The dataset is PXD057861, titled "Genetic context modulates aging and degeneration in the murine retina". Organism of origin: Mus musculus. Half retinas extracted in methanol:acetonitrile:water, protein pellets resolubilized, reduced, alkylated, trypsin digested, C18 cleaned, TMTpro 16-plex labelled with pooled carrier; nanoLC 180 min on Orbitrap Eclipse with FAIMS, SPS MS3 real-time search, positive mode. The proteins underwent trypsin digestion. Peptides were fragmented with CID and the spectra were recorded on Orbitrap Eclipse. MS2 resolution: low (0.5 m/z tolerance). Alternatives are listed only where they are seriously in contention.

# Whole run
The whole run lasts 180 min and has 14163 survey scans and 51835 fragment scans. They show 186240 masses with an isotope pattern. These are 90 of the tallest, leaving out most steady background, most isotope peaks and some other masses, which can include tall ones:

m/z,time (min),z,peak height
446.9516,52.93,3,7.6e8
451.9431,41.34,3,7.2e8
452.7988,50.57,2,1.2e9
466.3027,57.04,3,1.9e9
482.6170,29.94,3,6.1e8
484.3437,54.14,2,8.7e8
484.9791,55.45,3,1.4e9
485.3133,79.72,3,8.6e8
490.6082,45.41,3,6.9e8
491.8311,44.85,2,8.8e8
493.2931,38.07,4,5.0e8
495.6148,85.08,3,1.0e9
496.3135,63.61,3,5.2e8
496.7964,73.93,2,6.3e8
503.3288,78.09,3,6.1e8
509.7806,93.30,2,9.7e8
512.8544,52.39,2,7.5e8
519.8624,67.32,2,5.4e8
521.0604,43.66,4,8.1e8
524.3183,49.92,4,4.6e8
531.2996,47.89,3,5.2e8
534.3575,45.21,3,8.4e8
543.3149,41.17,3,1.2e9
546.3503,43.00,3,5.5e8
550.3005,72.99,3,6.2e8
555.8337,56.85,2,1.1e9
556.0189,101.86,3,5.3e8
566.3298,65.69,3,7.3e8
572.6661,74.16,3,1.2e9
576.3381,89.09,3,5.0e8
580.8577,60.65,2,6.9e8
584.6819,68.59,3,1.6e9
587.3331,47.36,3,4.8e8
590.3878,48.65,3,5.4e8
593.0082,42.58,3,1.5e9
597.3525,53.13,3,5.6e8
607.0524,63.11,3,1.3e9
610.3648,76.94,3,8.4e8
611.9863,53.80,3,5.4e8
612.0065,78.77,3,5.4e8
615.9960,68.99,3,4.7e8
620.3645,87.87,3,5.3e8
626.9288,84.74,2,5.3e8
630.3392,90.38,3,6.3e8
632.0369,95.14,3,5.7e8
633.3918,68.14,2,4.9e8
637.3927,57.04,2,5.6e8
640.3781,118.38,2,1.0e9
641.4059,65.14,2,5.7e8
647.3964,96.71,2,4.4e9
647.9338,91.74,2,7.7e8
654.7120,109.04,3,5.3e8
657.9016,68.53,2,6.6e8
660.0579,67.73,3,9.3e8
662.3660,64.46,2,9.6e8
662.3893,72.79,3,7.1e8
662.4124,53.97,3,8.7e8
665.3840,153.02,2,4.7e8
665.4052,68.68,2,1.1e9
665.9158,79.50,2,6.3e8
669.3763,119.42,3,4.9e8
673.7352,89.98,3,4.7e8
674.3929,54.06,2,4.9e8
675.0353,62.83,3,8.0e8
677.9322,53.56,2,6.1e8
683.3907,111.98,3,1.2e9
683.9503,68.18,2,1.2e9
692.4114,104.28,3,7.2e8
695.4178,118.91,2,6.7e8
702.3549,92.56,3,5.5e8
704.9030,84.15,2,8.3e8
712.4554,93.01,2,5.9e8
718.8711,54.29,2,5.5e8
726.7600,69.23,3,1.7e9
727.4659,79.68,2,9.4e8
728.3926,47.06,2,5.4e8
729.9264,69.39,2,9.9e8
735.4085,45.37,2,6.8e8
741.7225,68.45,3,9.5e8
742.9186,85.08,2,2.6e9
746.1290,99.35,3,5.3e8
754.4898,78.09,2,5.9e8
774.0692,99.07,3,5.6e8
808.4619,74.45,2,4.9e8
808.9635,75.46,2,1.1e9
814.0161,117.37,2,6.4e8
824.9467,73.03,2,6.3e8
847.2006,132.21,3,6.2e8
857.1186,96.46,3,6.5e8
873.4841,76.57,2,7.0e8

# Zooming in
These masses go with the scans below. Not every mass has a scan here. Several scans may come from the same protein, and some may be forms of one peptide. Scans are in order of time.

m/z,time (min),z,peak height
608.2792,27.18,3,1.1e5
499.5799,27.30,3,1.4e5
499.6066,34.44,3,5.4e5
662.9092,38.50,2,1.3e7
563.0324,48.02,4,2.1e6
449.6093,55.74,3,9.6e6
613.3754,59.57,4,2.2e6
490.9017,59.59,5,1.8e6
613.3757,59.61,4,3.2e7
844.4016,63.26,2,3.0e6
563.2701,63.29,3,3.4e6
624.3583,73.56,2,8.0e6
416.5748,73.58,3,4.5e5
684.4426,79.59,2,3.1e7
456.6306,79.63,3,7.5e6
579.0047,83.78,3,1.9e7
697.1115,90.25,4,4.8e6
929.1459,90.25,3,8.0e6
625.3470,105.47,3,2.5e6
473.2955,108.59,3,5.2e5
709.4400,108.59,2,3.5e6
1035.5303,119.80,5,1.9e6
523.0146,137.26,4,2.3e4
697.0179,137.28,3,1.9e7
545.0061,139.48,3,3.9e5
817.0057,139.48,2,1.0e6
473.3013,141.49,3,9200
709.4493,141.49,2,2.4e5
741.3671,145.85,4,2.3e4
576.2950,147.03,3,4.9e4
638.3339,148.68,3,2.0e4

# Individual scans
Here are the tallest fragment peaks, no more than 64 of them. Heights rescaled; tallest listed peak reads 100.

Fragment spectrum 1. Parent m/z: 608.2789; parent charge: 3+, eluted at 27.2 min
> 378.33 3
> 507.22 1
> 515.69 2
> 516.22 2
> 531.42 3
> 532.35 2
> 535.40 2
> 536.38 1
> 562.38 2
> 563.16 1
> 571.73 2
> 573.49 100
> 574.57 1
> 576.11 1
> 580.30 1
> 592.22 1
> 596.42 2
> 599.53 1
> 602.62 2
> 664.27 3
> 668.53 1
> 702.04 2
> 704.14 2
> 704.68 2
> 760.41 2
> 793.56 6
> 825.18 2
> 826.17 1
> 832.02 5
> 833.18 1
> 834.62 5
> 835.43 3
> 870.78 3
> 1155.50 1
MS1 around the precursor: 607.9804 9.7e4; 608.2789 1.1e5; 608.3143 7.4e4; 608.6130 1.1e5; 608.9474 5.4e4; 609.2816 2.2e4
Match: (tmtpro)-TEEEC(cam)DSHDIQR
Conf.: 0.99
From: CWF19-like protein 2 (Cwf19l2, Q8BG79)
Peak assignments: 531.42 = y4, 516.22 = y8++, 535.40 = b2, 664.27 = b3, 793.56 = b4, 704.68 = b9++, 602.62 = precursor-H2O+++, 536.38 = b2 isotope

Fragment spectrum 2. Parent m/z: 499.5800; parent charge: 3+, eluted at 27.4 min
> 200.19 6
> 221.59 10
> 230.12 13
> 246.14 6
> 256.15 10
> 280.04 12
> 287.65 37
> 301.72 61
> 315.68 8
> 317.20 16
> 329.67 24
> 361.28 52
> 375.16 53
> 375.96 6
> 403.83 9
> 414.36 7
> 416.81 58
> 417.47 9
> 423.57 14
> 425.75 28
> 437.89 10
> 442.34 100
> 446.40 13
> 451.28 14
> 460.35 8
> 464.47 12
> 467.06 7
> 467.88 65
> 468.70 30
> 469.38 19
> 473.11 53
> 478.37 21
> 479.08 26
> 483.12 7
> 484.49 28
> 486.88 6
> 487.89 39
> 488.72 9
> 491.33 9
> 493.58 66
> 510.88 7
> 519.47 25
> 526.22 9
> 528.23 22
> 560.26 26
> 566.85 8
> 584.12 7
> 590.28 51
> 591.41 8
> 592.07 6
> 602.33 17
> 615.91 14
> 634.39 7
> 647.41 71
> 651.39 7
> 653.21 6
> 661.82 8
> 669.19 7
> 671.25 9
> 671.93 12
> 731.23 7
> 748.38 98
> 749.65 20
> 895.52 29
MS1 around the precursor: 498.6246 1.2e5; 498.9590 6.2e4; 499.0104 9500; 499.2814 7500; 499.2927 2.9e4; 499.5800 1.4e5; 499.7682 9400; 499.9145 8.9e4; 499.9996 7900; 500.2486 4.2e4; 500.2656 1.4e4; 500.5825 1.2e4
Match: (tmtpro)-HC(cam)FTSNEAAR
Conf.: 0.99
From: tRNA (guanine(6)-N(2))-methyltransferase THUMP3 (Thumpd3, P97770)
Peak assignments: 246.14 = y2, 317.20 = y3, 446.40 = y4, 560.26 = y5, 647.41 = y6, 748.38 = y7, 895.52 = y8, 528.23 = y9++, 442.34 = b1, 602.33 = b2, 301.72 = b2++, 425.75 = b4++, 469.38 = b5++, 526.22 = b6++, 661.82 = b9++, 519.47 = y9-H2O++, 460.35 = b5-H2O++, 414.36 = a1, 375.16 = y7++ or b3++, 493.58 = precursor-H2O+++

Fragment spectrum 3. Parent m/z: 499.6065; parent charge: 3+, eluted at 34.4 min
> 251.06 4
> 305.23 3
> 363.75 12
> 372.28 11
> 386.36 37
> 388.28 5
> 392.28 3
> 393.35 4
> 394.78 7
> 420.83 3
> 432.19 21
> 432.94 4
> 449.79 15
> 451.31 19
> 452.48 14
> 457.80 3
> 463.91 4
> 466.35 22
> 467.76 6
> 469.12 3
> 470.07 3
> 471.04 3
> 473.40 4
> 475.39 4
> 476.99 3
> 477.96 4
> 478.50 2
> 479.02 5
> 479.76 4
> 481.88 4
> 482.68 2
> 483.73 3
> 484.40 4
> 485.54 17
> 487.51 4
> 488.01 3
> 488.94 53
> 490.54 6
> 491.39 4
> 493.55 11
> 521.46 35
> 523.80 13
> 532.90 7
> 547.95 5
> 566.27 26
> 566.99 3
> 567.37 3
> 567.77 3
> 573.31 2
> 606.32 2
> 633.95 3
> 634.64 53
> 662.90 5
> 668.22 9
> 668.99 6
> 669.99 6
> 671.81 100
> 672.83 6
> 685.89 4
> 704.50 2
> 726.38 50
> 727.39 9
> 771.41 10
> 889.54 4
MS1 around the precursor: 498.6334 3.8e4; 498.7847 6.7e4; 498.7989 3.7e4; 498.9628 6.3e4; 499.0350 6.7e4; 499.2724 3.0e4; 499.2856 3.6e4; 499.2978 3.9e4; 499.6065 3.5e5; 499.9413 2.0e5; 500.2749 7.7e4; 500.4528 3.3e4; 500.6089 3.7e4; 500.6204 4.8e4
Match: (tmtpro)-SELHC(cam)DK(tmtpro)
Conf.: 0.99
From: Hemoglobin subunit beta-1 (Hbb-b1, P02088) (or a close relative)
Peak assignments: 451.31 = y1, 566.27 = y2, 726.38 = y3, 363.75 = y3++, 432.19 = y4++, 488.94 = y5++, 392.28 = b1, 521.46 = b2, 771.41 = b4, 386.36 = b4++, 466.35 = b5++, 523.80 = b6++, 493.55 = precursor-H2O+++, 727.39 = y3 isotope

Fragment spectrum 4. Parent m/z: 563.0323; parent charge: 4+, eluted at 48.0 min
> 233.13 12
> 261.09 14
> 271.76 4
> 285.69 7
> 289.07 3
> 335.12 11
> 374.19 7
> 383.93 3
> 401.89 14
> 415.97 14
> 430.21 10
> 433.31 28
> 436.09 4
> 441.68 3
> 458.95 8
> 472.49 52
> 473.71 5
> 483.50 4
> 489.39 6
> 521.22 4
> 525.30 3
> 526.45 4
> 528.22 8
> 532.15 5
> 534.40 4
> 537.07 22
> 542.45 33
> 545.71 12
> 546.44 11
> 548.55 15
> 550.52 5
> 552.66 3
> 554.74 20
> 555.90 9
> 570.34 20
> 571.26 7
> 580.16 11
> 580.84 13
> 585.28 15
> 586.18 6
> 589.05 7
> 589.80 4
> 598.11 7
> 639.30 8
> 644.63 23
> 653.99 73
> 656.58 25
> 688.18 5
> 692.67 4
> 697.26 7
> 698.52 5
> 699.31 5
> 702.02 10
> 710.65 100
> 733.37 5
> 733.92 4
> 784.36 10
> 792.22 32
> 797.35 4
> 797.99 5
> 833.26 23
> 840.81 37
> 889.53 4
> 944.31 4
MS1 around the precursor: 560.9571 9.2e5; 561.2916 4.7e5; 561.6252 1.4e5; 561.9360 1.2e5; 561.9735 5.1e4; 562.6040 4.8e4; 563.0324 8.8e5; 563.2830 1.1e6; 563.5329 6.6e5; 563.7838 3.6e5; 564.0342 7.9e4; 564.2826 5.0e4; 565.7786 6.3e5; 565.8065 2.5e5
Match: (tmtpro)-QHPYLFSQC(cam)QAIHC(cam)R
Conf.: 0.99
From: Leukotriene A-4 hydrolase (Lta4h, P24527)
Peak assignments: 335.12 = y2, 585.28 = y4, 784.36 = y6, 653.99 = y10++, 710.65 = y11++, 792.22 = y12++, 840.81 = y13++, 433.31 = b1, 570.34 = b2, 285.69 = b2++, 415.97 = b4++, 733.37 = b9++, 797.35 = b10++, 833.26 = b11++, 889.53 = b12++, 542.45 = a2, 472.49 = b5++ or y7++, 580.16 = y9++ or b7-H2O++, 586.18 = y4 isotope

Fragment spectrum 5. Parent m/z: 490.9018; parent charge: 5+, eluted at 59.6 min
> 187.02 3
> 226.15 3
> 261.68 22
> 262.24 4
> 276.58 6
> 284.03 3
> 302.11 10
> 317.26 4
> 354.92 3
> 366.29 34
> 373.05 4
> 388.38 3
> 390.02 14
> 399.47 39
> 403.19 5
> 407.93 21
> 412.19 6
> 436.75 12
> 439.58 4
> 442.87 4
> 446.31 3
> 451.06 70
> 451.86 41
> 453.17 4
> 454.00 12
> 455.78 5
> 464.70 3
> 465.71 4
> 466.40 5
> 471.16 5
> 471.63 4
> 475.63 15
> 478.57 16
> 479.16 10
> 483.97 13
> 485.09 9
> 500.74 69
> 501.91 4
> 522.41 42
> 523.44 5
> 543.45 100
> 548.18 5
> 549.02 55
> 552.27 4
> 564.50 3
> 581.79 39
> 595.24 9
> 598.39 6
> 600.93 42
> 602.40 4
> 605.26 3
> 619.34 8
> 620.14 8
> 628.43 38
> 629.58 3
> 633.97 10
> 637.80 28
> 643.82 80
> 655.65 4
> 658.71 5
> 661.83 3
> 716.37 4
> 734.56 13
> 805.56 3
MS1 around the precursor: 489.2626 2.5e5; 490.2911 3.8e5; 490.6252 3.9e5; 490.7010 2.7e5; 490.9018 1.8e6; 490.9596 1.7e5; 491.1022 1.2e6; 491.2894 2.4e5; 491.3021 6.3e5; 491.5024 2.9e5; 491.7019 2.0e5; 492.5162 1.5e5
Match: (tmtpro)-FK(tmtpro)DPVK(tmtpro)DGEAK(tmtpro)
Conf.: 0.99
From: V-type proton ATPase catalytic subunit A (Atp6v1a, P50516)
Peak assignments: 451.06 = y1, 522.41 = y2, 261.68 = y2++, 412.19 = y5++, 628.43 = y6++, 549.02 = b4++, 598.39 = b5++, 543.45 = b6+++, 581.79 = b7+++, 600.93 = b8+++, 643.82 = b9+++, 619.34 = y6-H2O++, 523.44 = y2 isotope

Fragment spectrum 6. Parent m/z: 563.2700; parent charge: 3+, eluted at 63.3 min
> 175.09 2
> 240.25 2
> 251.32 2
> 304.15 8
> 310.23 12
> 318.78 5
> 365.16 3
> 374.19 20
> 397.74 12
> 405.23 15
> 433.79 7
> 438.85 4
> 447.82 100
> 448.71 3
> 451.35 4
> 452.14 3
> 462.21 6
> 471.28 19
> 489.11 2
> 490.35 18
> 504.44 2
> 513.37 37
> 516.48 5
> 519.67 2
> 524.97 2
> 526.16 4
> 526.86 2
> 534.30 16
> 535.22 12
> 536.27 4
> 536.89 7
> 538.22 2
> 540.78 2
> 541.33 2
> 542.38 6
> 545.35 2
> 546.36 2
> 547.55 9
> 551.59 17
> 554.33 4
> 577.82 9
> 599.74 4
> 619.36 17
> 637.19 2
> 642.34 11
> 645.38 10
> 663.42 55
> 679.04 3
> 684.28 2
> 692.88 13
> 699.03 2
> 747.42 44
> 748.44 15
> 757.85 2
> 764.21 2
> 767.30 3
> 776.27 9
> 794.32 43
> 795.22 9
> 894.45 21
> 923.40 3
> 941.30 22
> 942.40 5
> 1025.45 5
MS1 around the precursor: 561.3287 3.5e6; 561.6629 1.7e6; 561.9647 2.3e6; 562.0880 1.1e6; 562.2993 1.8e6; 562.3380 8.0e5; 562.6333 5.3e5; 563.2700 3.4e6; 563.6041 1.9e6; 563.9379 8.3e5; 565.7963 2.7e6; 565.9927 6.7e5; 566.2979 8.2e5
Match: (tmtpro)-GGAEQFMEETER
Conf.: 0.99
From: T-complex protein 1 subunit eta (Cct7, P80313)
Peak assignments: 175.09 = y1, 304.15 = y2, 405.23 = y3, 534.30 = y4, 663.42 = y5, 794.32 = y6, 397.74 = y6++, 941.30 = y7, 471.28 = y7++, 599.74 = y9++, 490.35 = b3, 619.36 = b4, 310.23 = b4++, 747.42 = b5, 374.19 = b5++, 894.45 = b6, 447.82 = b6++, 1025.45 = b7, 513.37 = b7++, 577.82 = b8++, 642.34 = b9++, 692.88 = b10++, 645.38 = y5-H2O, 923.40 = y7-H2O, 438.85 = b6-H2O++, 748.44 = b5 isotope, 795.22 = y6 isotope, 942.40 = y7 isotope

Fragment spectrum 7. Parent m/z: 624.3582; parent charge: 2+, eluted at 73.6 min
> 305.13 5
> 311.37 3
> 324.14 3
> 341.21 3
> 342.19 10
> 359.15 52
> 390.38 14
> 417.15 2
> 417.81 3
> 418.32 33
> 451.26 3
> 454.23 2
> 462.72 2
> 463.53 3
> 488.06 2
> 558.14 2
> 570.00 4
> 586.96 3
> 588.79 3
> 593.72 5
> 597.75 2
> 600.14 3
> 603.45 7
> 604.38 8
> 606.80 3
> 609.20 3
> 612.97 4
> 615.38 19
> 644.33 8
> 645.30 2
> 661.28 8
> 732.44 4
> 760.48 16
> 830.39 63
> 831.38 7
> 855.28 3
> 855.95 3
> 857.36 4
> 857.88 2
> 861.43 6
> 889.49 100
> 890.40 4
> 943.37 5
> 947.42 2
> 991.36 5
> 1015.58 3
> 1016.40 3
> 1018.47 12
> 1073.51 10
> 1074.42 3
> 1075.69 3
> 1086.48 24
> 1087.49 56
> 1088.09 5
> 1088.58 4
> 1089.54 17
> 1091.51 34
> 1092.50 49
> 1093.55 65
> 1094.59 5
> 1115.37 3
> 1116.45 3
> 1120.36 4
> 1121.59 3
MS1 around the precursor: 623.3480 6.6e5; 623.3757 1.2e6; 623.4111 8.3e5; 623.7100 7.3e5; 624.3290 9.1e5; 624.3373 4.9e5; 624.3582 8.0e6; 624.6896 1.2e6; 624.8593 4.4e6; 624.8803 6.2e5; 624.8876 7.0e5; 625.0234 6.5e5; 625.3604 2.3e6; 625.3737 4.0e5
Match: (tmtpro)-IWGVEPSR
Conf.: 0.99
From: Glycogen phosphorylase, muscle form (Pygm, Q9WUB3)
Peak assignments: 359.15 = y3, 644.33 = y6, 830.39 = y7, 418.32 = b1, 604.38 = b2, 661.28 = b3, 760.48 = b4, 889.49 = b5, 1073.51 = b7, 341.21 = y3-H2O, 342.19 = y3-NH3, 390.38 = a1, 732.44 = a4, 615.38 = precursor-H2O++, 645.30 = y6 isotope, 831.38 = y7 isotope, 890.40 = b5 isotope, 1074.42 = b7 isotope

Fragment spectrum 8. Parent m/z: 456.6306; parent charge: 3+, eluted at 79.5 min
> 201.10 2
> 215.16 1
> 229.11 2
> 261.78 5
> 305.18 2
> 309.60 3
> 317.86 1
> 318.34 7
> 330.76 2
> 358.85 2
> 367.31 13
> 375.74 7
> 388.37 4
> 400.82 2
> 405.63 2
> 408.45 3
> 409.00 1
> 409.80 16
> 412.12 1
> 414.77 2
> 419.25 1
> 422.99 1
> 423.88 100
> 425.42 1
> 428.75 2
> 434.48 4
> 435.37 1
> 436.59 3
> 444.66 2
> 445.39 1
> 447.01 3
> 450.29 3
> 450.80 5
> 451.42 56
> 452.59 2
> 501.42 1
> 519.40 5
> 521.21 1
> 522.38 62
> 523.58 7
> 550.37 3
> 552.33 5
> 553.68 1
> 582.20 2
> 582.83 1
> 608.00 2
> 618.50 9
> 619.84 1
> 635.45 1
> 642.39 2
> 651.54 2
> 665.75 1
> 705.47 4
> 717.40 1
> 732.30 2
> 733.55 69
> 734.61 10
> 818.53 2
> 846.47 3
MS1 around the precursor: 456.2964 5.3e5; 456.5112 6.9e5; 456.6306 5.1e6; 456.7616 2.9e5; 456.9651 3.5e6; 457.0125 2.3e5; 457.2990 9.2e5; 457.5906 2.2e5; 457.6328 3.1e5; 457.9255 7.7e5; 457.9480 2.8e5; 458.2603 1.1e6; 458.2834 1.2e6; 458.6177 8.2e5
Match: (tmtpro)-TLVDIAK(tmtpro)
Conf.: 0.95
From: T-complex protein 1 subunit eta (Cct7, P80313) (or a close relative)
Peak assignments: 451.42 = y1, 522.38 = y2, 261.78 = y2++, 318.34 = y3++, 375.74 = y4++, 519.40 = b2, 618.50 = b3, 733.55 = b4, 846.47 = b5, 423.88 = b5++, 452.59 = y1 isotope, 523.58 = y2 isotope, 734.61 = b4 isotope

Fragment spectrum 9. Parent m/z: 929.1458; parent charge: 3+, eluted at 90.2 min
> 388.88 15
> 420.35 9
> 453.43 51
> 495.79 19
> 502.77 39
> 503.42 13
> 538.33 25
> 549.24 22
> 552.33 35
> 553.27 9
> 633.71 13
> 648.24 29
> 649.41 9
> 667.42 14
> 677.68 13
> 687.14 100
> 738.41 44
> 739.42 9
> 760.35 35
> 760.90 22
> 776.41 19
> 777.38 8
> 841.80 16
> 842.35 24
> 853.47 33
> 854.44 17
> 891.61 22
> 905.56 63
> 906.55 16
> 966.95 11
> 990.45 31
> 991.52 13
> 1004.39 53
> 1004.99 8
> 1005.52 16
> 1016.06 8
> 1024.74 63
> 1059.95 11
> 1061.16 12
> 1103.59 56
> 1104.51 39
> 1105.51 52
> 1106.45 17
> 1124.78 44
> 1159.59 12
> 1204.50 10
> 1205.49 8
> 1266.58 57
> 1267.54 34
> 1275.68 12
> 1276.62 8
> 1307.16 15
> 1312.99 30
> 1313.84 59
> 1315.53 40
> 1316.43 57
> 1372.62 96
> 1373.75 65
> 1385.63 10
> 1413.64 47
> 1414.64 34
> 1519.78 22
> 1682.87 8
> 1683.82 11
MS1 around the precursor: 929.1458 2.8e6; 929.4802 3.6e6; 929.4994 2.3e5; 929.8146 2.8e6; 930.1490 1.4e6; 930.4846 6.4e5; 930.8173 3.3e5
Match: (tmtpro)-DEVQEVVYFPAVDHDAESK(tmtpro)
Conf.: 0.99
From: Secernin-1 (Scrn1, Q9CZC8)
Peak assignments: 538.33 = y2, 667.42 = y3, 738.41 = y4, 853.47 = y5, 990.45 = y6, 495.79 = y6++, 1105.51 = y7, 1204.50 = y8, 1275.68 = y9, 1372.62 = y10, 687.14 = y10++, 1519.78 = y11, 760.35 = y11++, 1682.87 = y12, 842.35 = y12++, 891.61 = y13++, 549.24 = b2, 648.24 = b3, 776.41 = b4, 388.88 = b4++, 1004.39 = b6, 1103.59 = b7, 1266.58 = b8, 1413.64 = b9, 966.95 = b14++, 1024.74 = b15++, 1059.95 = b16++, 1124.78 = b17++, 649.41 = b3 isotope, 739.42 = y4 isotope, 777.38 = b4 isotope, 854.44 = y5 isotope, 991.52 = y6 isotope, 1104.51 = b7 isotope, 1106.45 = y7 isotope, 1205.49 = y8 isotope, 1267.54 = b8 isotope, 1276.62 = y9 isotope, 1373.75 = y10 isotope, 1414.64 = b9 isotope

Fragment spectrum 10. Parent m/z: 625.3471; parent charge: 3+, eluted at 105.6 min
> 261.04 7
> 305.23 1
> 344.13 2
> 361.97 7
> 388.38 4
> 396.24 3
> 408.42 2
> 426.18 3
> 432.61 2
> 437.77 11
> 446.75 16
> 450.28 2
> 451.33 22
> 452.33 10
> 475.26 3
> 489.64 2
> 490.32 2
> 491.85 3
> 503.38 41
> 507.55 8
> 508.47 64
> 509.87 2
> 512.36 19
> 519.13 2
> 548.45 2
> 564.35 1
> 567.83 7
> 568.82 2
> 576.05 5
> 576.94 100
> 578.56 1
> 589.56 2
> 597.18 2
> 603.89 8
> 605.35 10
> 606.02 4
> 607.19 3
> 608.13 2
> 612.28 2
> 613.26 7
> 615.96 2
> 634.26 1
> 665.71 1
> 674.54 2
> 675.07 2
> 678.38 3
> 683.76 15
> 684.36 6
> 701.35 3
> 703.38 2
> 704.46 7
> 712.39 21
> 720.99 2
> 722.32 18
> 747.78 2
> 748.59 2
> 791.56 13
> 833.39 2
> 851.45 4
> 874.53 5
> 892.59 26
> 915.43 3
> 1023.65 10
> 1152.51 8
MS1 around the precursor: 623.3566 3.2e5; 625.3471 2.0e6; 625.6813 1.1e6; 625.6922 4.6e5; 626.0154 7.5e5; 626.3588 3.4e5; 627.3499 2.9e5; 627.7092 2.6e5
Match: (tmtpro)-FPELTMEVDGK(tmtpro)
Conf.: 0.99
From: V-type proton ATPase catalytic subunit A (Atp6v1a, P50516)
Peak assignments: 451.33 = y1, 508.47 = y2, 722.32 = y4, 361.97 = y4++, 851.45 = y5, 491.85 = y6++, 678.38 = b3, 791.56 = b4, 892.59 = b5, 446.75 = b5++, 1023.65 = b6, 512.36 = b6++, 1152.51 = b7, 576.94 = b7++, 683.76 = b9++, 605.35 = y3-H2O, 704.46 = y4-H2O, 874.53 = b5-H2O, 437.77 = b5-H2O++, 503.38 = b6-H2O++, 567.83 = b7-H2O++

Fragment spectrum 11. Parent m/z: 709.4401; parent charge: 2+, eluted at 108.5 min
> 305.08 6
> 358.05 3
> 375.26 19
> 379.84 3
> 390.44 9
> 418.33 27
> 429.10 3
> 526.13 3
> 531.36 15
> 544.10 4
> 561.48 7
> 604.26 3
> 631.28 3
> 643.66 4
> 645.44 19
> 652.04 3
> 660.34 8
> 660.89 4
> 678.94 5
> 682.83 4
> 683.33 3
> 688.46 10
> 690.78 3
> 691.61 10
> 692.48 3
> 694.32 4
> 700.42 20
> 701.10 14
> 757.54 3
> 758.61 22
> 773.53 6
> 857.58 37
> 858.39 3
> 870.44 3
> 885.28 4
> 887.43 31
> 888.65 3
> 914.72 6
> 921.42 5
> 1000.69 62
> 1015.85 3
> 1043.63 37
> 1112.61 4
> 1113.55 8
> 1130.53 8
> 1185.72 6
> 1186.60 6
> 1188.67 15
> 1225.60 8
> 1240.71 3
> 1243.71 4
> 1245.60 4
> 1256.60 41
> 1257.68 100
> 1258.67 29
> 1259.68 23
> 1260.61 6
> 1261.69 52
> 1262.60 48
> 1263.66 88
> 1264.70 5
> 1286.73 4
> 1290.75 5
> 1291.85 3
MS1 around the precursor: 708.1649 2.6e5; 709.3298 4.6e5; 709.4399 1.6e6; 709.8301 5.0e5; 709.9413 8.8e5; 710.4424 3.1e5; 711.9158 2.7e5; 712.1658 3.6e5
Match: (tmtpro)-LINLVGESLR
Conf.: 0.99
From: Large proline-rich protein BAG6 (Bag6, Q9Z1R2)
Peak assignments: 375.26 = y3, 660.34 = y6, 773.53 = y7, 887.43 = y8, 1000.69 = y9, 418.33 = b1, 531.36 = b2, 645.44 = b3, 758.61 = b4, 857.58 = b5, 914.72 = b6, 1043.63 = b7, 1130.53 = b8, 1243.71 = b9, 870.44 = y8-NH3, 1112.61 = b8-H2O, 390.44 = a1, 700.42 = precursor-H2O++, 858.39 = b5 isotope

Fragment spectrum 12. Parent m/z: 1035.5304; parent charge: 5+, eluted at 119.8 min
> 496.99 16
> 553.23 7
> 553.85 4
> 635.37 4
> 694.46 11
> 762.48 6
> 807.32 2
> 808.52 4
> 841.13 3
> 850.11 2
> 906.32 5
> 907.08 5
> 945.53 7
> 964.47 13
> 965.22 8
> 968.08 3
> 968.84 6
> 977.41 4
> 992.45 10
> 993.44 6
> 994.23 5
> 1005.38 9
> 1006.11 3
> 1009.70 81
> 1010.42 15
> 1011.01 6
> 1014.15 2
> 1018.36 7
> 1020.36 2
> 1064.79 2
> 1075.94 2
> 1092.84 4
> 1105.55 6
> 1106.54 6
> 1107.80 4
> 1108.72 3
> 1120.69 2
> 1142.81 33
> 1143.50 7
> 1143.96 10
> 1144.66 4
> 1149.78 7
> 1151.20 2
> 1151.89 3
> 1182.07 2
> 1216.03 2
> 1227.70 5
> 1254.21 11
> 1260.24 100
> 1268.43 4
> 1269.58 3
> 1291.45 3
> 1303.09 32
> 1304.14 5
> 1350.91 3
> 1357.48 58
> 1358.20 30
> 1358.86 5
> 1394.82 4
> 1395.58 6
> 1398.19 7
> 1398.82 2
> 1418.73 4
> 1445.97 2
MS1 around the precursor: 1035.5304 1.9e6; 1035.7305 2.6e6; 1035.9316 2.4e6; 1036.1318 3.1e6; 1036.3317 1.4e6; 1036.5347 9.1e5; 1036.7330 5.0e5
Match: (tmtpro)-FEIINAIYEPTEEEC(cam)EWK(tmtpro)PDEEDEVSEELK(tmtpro)EK(tmtpro)
Conf.: 0.99
From: Nucleosome assembly protein 1-like 1 (Nap1l1, P28656)
Peak assignments: 1142.81 = y14++, 1303.09 = y24+++, 1357.48 = y25+++, 694.46 = b3, 807.32 = b4, 992.45 = b6, 496.99 = b6++, 1105.55 = b7, 1005.38 = y17-H2O+++, 964.47 = a6, 993.44 = b6 isotope, 1106.54 = b7 isotope

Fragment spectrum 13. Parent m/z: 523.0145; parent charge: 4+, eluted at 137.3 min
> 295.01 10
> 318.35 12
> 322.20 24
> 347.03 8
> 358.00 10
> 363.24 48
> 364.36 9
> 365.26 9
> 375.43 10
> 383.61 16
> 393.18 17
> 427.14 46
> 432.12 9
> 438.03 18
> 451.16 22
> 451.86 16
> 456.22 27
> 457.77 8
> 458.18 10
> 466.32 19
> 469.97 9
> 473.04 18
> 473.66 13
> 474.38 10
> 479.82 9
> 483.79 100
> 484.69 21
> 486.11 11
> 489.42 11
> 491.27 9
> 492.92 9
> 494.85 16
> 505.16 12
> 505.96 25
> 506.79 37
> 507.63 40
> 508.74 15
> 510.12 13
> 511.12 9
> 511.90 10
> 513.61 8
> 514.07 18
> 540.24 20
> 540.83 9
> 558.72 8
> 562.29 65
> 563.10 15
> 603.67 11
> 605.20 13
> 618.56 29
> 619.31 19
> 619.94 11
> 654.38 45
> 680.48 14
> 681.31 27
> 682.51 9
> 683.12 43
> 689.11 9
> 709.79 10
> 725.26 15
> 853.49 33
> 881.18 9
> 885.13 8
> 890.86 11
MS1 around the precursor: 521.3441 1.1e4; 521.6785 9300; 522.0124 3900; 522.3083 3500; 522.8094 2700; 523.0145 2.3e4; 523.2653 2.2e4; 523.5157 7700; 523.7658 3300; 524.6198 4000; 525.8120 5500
Match: (tmtpro)-ADYAQLLEDMQNAFR
Conf.: 0.99
From: V-type proton ATPase catalytic subunit A (Atp6v1a, P50516)
Peak assignments: 322.20 = y2, 393.18 = y3, 505.96 = y8++, 562.29 = y9++, 683.12 = y11++, 491.27 = b2, 654.38 = b3, 363.24 = b4++, 853.49 = b5, 483.79 = b6++

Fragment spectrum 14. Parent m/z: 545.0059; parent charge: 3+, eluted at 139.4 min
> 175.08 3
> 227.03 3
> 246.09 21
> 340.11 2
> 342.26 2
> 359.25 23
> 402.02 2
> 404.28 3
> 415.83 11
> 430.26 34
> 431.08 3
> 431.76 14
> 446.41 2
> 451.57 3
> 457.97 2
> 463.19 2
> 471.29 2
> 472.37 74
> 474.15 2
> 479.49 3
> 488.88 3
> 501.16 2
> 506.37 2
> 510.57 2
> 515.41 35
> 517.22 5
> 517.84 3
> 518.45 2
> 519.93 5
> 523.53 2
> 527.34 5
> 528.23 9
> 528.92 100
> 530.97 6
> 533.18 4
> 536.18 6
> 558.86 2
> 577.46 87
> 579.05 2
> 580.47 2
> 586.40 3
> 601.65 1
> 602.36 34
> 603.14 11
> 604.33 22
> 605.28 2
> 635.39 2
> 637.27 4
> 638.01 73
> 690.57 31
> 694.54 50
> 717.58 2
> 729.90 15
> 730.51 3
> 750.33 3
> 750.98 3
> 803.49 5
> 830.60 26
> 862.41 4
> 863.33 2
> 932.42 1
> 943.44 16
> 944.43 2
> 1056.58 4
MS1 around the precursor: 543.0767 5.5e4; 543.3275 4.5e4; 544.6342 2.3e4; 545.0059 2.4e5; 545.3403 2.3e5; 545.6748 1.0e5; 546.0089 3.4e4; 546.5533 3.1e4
Match: (tmtpro)-VLSPELLFALAR
Conf.: 0.99
From: Fucose mutarotase (Fuom, Q8R2K1)
Peak assignments: 175.08 = y1, 246.09 = y2, 359.25 = y3, 430.26 = y4, 577.46 = y5, 690.57 = y6, 803.49 = y7, 515.41 = y9++, 404.28 = b1, 517.22 = b2, 604.33 = b3, 830.60 = b5, 415.83 = b5++, 943.44 = b6, 472.37 = b6++, 1056.58 = b7, 528.92 = b7++, 602.36 = b8++, 638.01 = b9++, 694.54 = b10++, 729.90 = b11++, 586.40 = b3-H2O, 519.93 = b7-H2O++, 431.08 = y4 isotope, 605.28 = b3 isotope, 944.43 = b6 isotope

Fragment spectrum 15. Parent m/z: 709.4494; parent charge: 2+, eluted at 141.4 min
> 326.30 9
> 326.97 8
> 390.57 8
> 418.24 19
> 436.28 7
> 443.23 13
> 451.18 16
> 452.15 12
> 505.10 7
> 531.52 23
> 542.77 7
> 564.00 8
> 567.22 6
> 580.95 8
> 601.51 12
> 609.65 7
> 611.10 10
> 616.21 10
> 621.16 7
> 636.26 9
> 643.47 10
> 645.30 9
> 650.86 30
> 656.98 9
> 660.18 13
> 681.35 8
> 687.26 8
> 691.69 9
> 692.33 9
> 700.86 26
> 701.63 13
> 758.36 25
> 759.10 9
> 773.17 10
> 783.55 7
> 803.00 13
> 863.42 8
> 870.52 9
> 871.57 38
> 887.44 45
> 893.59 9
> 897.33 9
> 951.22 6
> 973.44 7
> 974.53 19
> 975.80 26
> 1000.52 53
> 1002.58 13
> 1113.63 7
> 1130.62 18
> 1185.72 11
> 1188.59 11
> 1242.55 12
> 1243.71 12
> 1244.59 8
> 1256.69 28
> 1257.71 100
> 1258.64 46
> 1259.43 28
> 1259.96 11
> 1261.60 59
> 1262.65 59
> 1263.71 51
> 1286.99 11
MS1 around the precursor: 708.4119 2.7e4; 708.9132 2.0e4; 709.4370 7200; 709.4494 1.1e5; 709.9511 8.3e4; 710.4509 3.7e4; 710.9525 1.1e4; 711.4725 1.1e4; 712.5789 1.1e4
Match: (tmtpro)-LLNILMQLR
Conf.: 0.99
From: SWI/SNF-related matrix-associated actin-dependent regulator of chromatin subfamily A member 5 (Smarca5, Q91ZW3) (or a close relative)
Peak assignments: 660.18 = y5, 887.44 = y7, 1000.52 = y8, 418.24 = b1, 645.30 = b3, 758.36 = b4, 871.57 = b5, 1002.58 = b6, 1130.62 = b7, 1243.71 = b8, 1113.63 = b7-NH3, 974.53 = a6, 1244.59 = b8 isotope

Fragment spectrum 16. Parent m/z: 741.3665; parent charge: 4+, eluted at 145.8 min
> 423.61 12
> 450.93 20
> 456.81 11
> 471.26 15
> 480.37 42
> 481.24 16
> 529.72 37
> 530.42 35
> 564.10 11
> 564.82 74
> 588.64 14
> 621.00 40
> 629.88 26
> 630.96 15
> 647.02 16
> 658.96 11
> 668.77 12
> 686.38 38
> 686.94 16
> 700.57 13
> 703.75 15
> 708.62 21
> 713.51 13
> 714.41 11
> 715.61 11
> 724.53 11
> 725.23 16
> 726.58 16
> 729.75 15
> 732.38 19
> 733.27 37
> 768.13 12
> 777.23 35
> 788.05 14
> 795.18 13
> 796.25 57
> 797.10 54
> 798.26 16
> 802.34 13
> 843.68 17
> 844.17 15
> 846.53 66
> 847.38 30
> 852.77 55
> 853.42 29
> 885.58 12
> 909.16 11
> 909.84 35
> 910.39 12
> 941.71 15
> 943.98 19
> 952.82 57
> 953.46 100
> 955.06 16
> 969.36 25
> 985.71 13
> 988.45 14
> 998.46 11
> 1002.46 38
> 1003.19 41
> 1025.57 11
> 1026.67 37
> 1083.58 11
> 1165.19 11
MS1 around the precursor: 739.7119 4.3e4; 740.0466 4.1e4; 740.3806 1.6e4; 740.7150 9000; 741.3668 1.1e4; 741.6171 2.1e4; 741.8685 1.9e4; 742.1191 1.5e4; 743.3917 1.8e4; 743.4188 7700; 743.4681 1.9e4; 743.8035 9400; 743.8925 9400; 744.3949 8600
Match: (tmtpro)-EALDIIVSLLDEHGQGGNYYEDAH
Conf.: 0.99
From: Secernin-1 (Scrn1, Q9CZC8)
Peak assignments: 471.26 = y4, 796.25 = y14++, 852.77 = y15++, 909.84 = y16++, 952.82 = y17++, 1002.46 = y18++, 668.77 = y18+++, 733.27 = b4, 846.53 = b5, 969.36 = b15++, 1026.67 = b17++, 1083.58 = b18++, 1165.19 = b19++, 847.38 = b5 isotope

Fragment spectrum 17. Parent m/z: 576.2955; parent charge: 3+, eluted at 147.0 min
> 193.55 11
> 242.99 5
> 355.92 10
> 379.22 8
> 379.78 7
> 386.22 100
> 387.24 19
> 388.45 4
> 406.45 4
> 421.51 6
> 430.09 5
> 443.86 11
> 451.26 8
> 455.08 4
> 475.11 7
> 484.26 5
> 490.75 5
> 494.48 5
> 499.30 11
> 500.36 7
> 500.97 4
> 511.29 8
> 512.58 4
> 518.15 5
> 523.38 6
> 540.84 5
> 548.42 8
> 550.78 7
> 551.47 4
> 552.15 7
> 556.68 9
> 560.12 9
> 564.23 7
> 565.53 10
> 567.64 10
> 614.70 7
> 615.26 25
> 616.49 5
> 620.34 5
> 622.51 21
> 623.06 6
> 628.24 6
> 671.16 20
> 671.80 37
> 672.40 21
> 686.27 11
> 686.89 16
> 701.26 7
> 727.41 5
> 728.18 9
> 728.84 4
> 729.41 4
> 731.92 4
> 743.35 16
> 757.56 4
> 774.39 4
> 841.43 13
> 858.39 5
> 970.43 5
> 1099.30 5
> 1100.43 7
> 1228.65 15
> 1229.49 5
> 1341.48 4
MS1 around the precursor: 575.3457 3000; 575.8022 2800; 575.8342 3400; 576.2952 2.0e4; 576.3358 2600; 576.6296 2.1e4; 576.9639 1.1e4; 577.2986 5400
Match: (ac)-AELQMLLEEEIPGGR
Conf.: 0.99
From: Abl interactor 2 (Abi2, P62484)
Peak assignments: 386.22 = y4, 193.55 = y4++, 499.30 = y5, 628.24 = y6, 379.22 = y7++, 443.86 = y8++, 556.68 = y10++, 622.51 = y11++, 686.27 = y12++, 743.35 = y13++, 242.99 = b2, 484.26 = b4, 615.26 = b5, 841.43 = b7, 970.43 = b8, 1228.65 = b10, 614.70 = b10++, 671.80 = b11++, 387.24 = y4 isotope, 1229.49 = b10 isotope

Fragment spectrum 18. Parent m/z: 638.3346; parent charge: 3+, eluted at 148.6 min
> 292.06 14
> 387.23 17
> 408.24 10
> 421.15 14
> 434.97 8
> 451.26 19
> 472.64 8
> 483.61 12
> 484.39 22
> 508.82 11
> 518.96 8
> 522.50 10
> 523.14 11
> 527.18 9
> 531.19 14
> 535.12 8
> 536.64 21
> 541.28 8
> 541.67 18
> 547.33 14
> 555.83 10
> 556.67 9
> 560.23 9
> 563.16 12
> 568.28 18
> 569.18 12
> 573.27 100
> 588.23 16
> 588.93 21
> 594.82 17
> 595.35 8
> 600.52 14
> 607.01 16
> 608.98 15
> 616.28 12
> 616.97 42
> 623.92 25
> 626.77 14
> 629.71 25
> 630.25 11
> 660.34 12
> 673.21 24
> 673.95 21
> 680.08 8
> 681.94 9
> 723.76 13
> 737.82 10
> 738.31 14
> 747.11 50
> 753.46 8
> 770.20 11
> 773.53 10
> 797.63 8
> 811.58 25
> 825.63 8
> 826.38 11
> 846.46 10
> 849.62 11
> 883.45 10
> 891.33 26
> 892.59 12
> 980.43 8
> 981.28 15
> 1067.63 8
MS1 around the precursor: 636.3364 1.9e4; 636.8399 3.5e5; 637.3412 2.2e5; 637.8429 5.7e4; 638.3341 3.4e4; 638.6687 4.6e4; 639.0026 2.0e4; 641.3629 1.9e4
Match: (tmtpro)-LLELC(cam)NQGLFEC(cam)L
Conf.: 0.90
From: Large proline-rich protein BAG6 (Bag6, Q9Z1R2)
Peak assignments: 292.06 = y2, 421.15 = y3, 568.28 = y4, 738.31 = y6, 980.43 = y8, 660.34 = b3, 773.53 = b4, 588.23 = b7++, 616.97 = b8++, 747.11 = b10++, 811.58 = b11++, 891.33 = b12++

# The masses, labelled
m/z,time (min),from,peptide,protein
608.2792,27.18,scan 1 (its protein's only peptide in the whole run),(tmtpro)-TEEEC(cam)DSHDIQR,Cwf19l2 (rests on one peptide)
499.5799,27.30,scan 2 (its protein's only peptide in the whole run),(tmtpro)-HC(cam)FTSNEAAR,Thumpd3 (rests on one peptide)
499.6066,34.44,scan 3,(tmtpro)-SELHC(cam)DK(tmtpro),Hbb-b1 (or a close relative)
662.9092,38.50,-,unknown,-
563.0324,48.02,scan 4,(tmtpro)-QHPYLFSQC(cam)QAIHC(cam)R,Lta4h
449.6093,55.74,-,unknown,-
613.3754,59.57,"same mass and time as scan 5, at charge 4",(tmtpro)-FK(tmtpro)DPVK(tmtpro)DGEAK(tmtpro),Atp6v1a
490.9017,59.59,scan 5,(tmtpro)-FK(tmtpro)DPVK(tmtpro)DGEAK(tmtpro),Atp6v1a
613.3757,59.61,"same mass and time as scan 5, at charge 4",(tmtpro)-FK(tmtpro)DPVK(tmtpro)DGEAK(tmtpro),Atp6v1a
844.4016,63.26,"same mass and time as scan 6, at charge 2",(tmtpro)-GGAEQFMEETER,Cct7
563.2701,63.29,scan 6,(tmtpro)-GGAEQFMEETER,Cct7
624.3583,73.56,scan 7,(tmtpro)-IWGVEPSR,Pygm
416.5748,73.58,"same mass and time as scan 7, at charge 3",(tmtpro)-IWGVEPSR,Pygm
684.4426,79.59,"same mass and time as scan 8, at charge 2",(tmtpro)-TLVDIAK(tmtpro),Cct7 (or a close relative)
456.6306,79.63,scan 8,(tmtpro)-TLVDIAK(tmtpro),Cct7 (or a close relative)
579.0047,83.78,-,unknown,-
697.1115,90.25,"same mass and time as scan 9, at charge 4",(tmtpro)-DEVQEVVYFPAVDHDAESK(tmtpro),Scrn1
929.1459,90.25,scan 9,(tmtpro)-DEVQEVVYFPAVDHDAESK(tmtpro),Scrn1
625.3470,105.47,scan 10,(tmtpro)-FPELTMEVDGK(tmtpro),Atp6v1a
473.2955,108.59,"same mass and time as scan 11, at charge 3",(tmtpro)-LINLVGESLR,Bag6
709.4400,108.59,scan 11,(tmtpro)-LINLVGESLR,Bag6
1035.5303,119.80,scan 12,(tmtpro)-FEIINAIYEPTEEEC(cam)EWK(tmtpro)PDEEDEVSEELK(tmtpro)EK(tmtpro),Nap1l1
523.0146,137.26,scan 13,(tmtpro)-ADYAQLLEDMQNAFR,Atp6v1a
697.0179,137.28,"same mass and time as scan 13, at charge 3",(tmtpro)-ADYAQLLEDMQNAFR,Atp6v1a
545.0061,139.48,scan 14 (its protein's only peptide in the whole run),(tmtpro)-VLSPELLFALAR,Fuom (rests on one peptide)
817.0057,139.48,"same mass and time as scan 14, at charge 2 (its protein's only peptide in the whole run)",(tmtpro)-VLSPELLFALAR,Fuom (rests on one peptide)
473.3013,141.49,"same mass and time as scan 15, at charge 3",(tmtpro)-LLNILMQLR,Smarca5 (or a close relative)
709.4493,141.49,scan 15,(tmtpro)-LLNILMQLR,Smarca5 (or a close relative)
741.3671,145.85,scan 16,(tmtpro)-EALDIIVSLLDEHGQGGNYYEDAH,Scrn1
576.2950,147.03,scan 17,(ac)-AELQMLLEEEIPGGR,Abi2
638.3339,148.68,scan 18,(tmtpro)-LLELC(cam)NQGLFEC(cam)L,Bag6

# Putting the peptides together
- Scans 5, 10 and 13: 3 peptides of V-type proton ATPase catalytic subunit A (Atp6v1a, P50516). These scans cover residues 291-301, 586-596 and 599-613 of its 617 residues.
- Scans 6 and 8: 2 peptides of T-complex protein 1 subunit eta (Cct7, P80313). These scans cover residues 78-84 and 376-387 of its 544 residues. 1 of the peptides could also come from a close relative.
- Scans 9 and 16: 2 peptides of Secernin-1 (Scrn1, Q9CZC8). These scans cover residues 33-51 and 125-148 of its 414 residues.
- Scans 11 and 18: 2 peptides of Large proline-rich protein BAG6 (Bag6, Q9Z1R2). These scans cover residues 323-332 and 887-899 of its 1154 residues.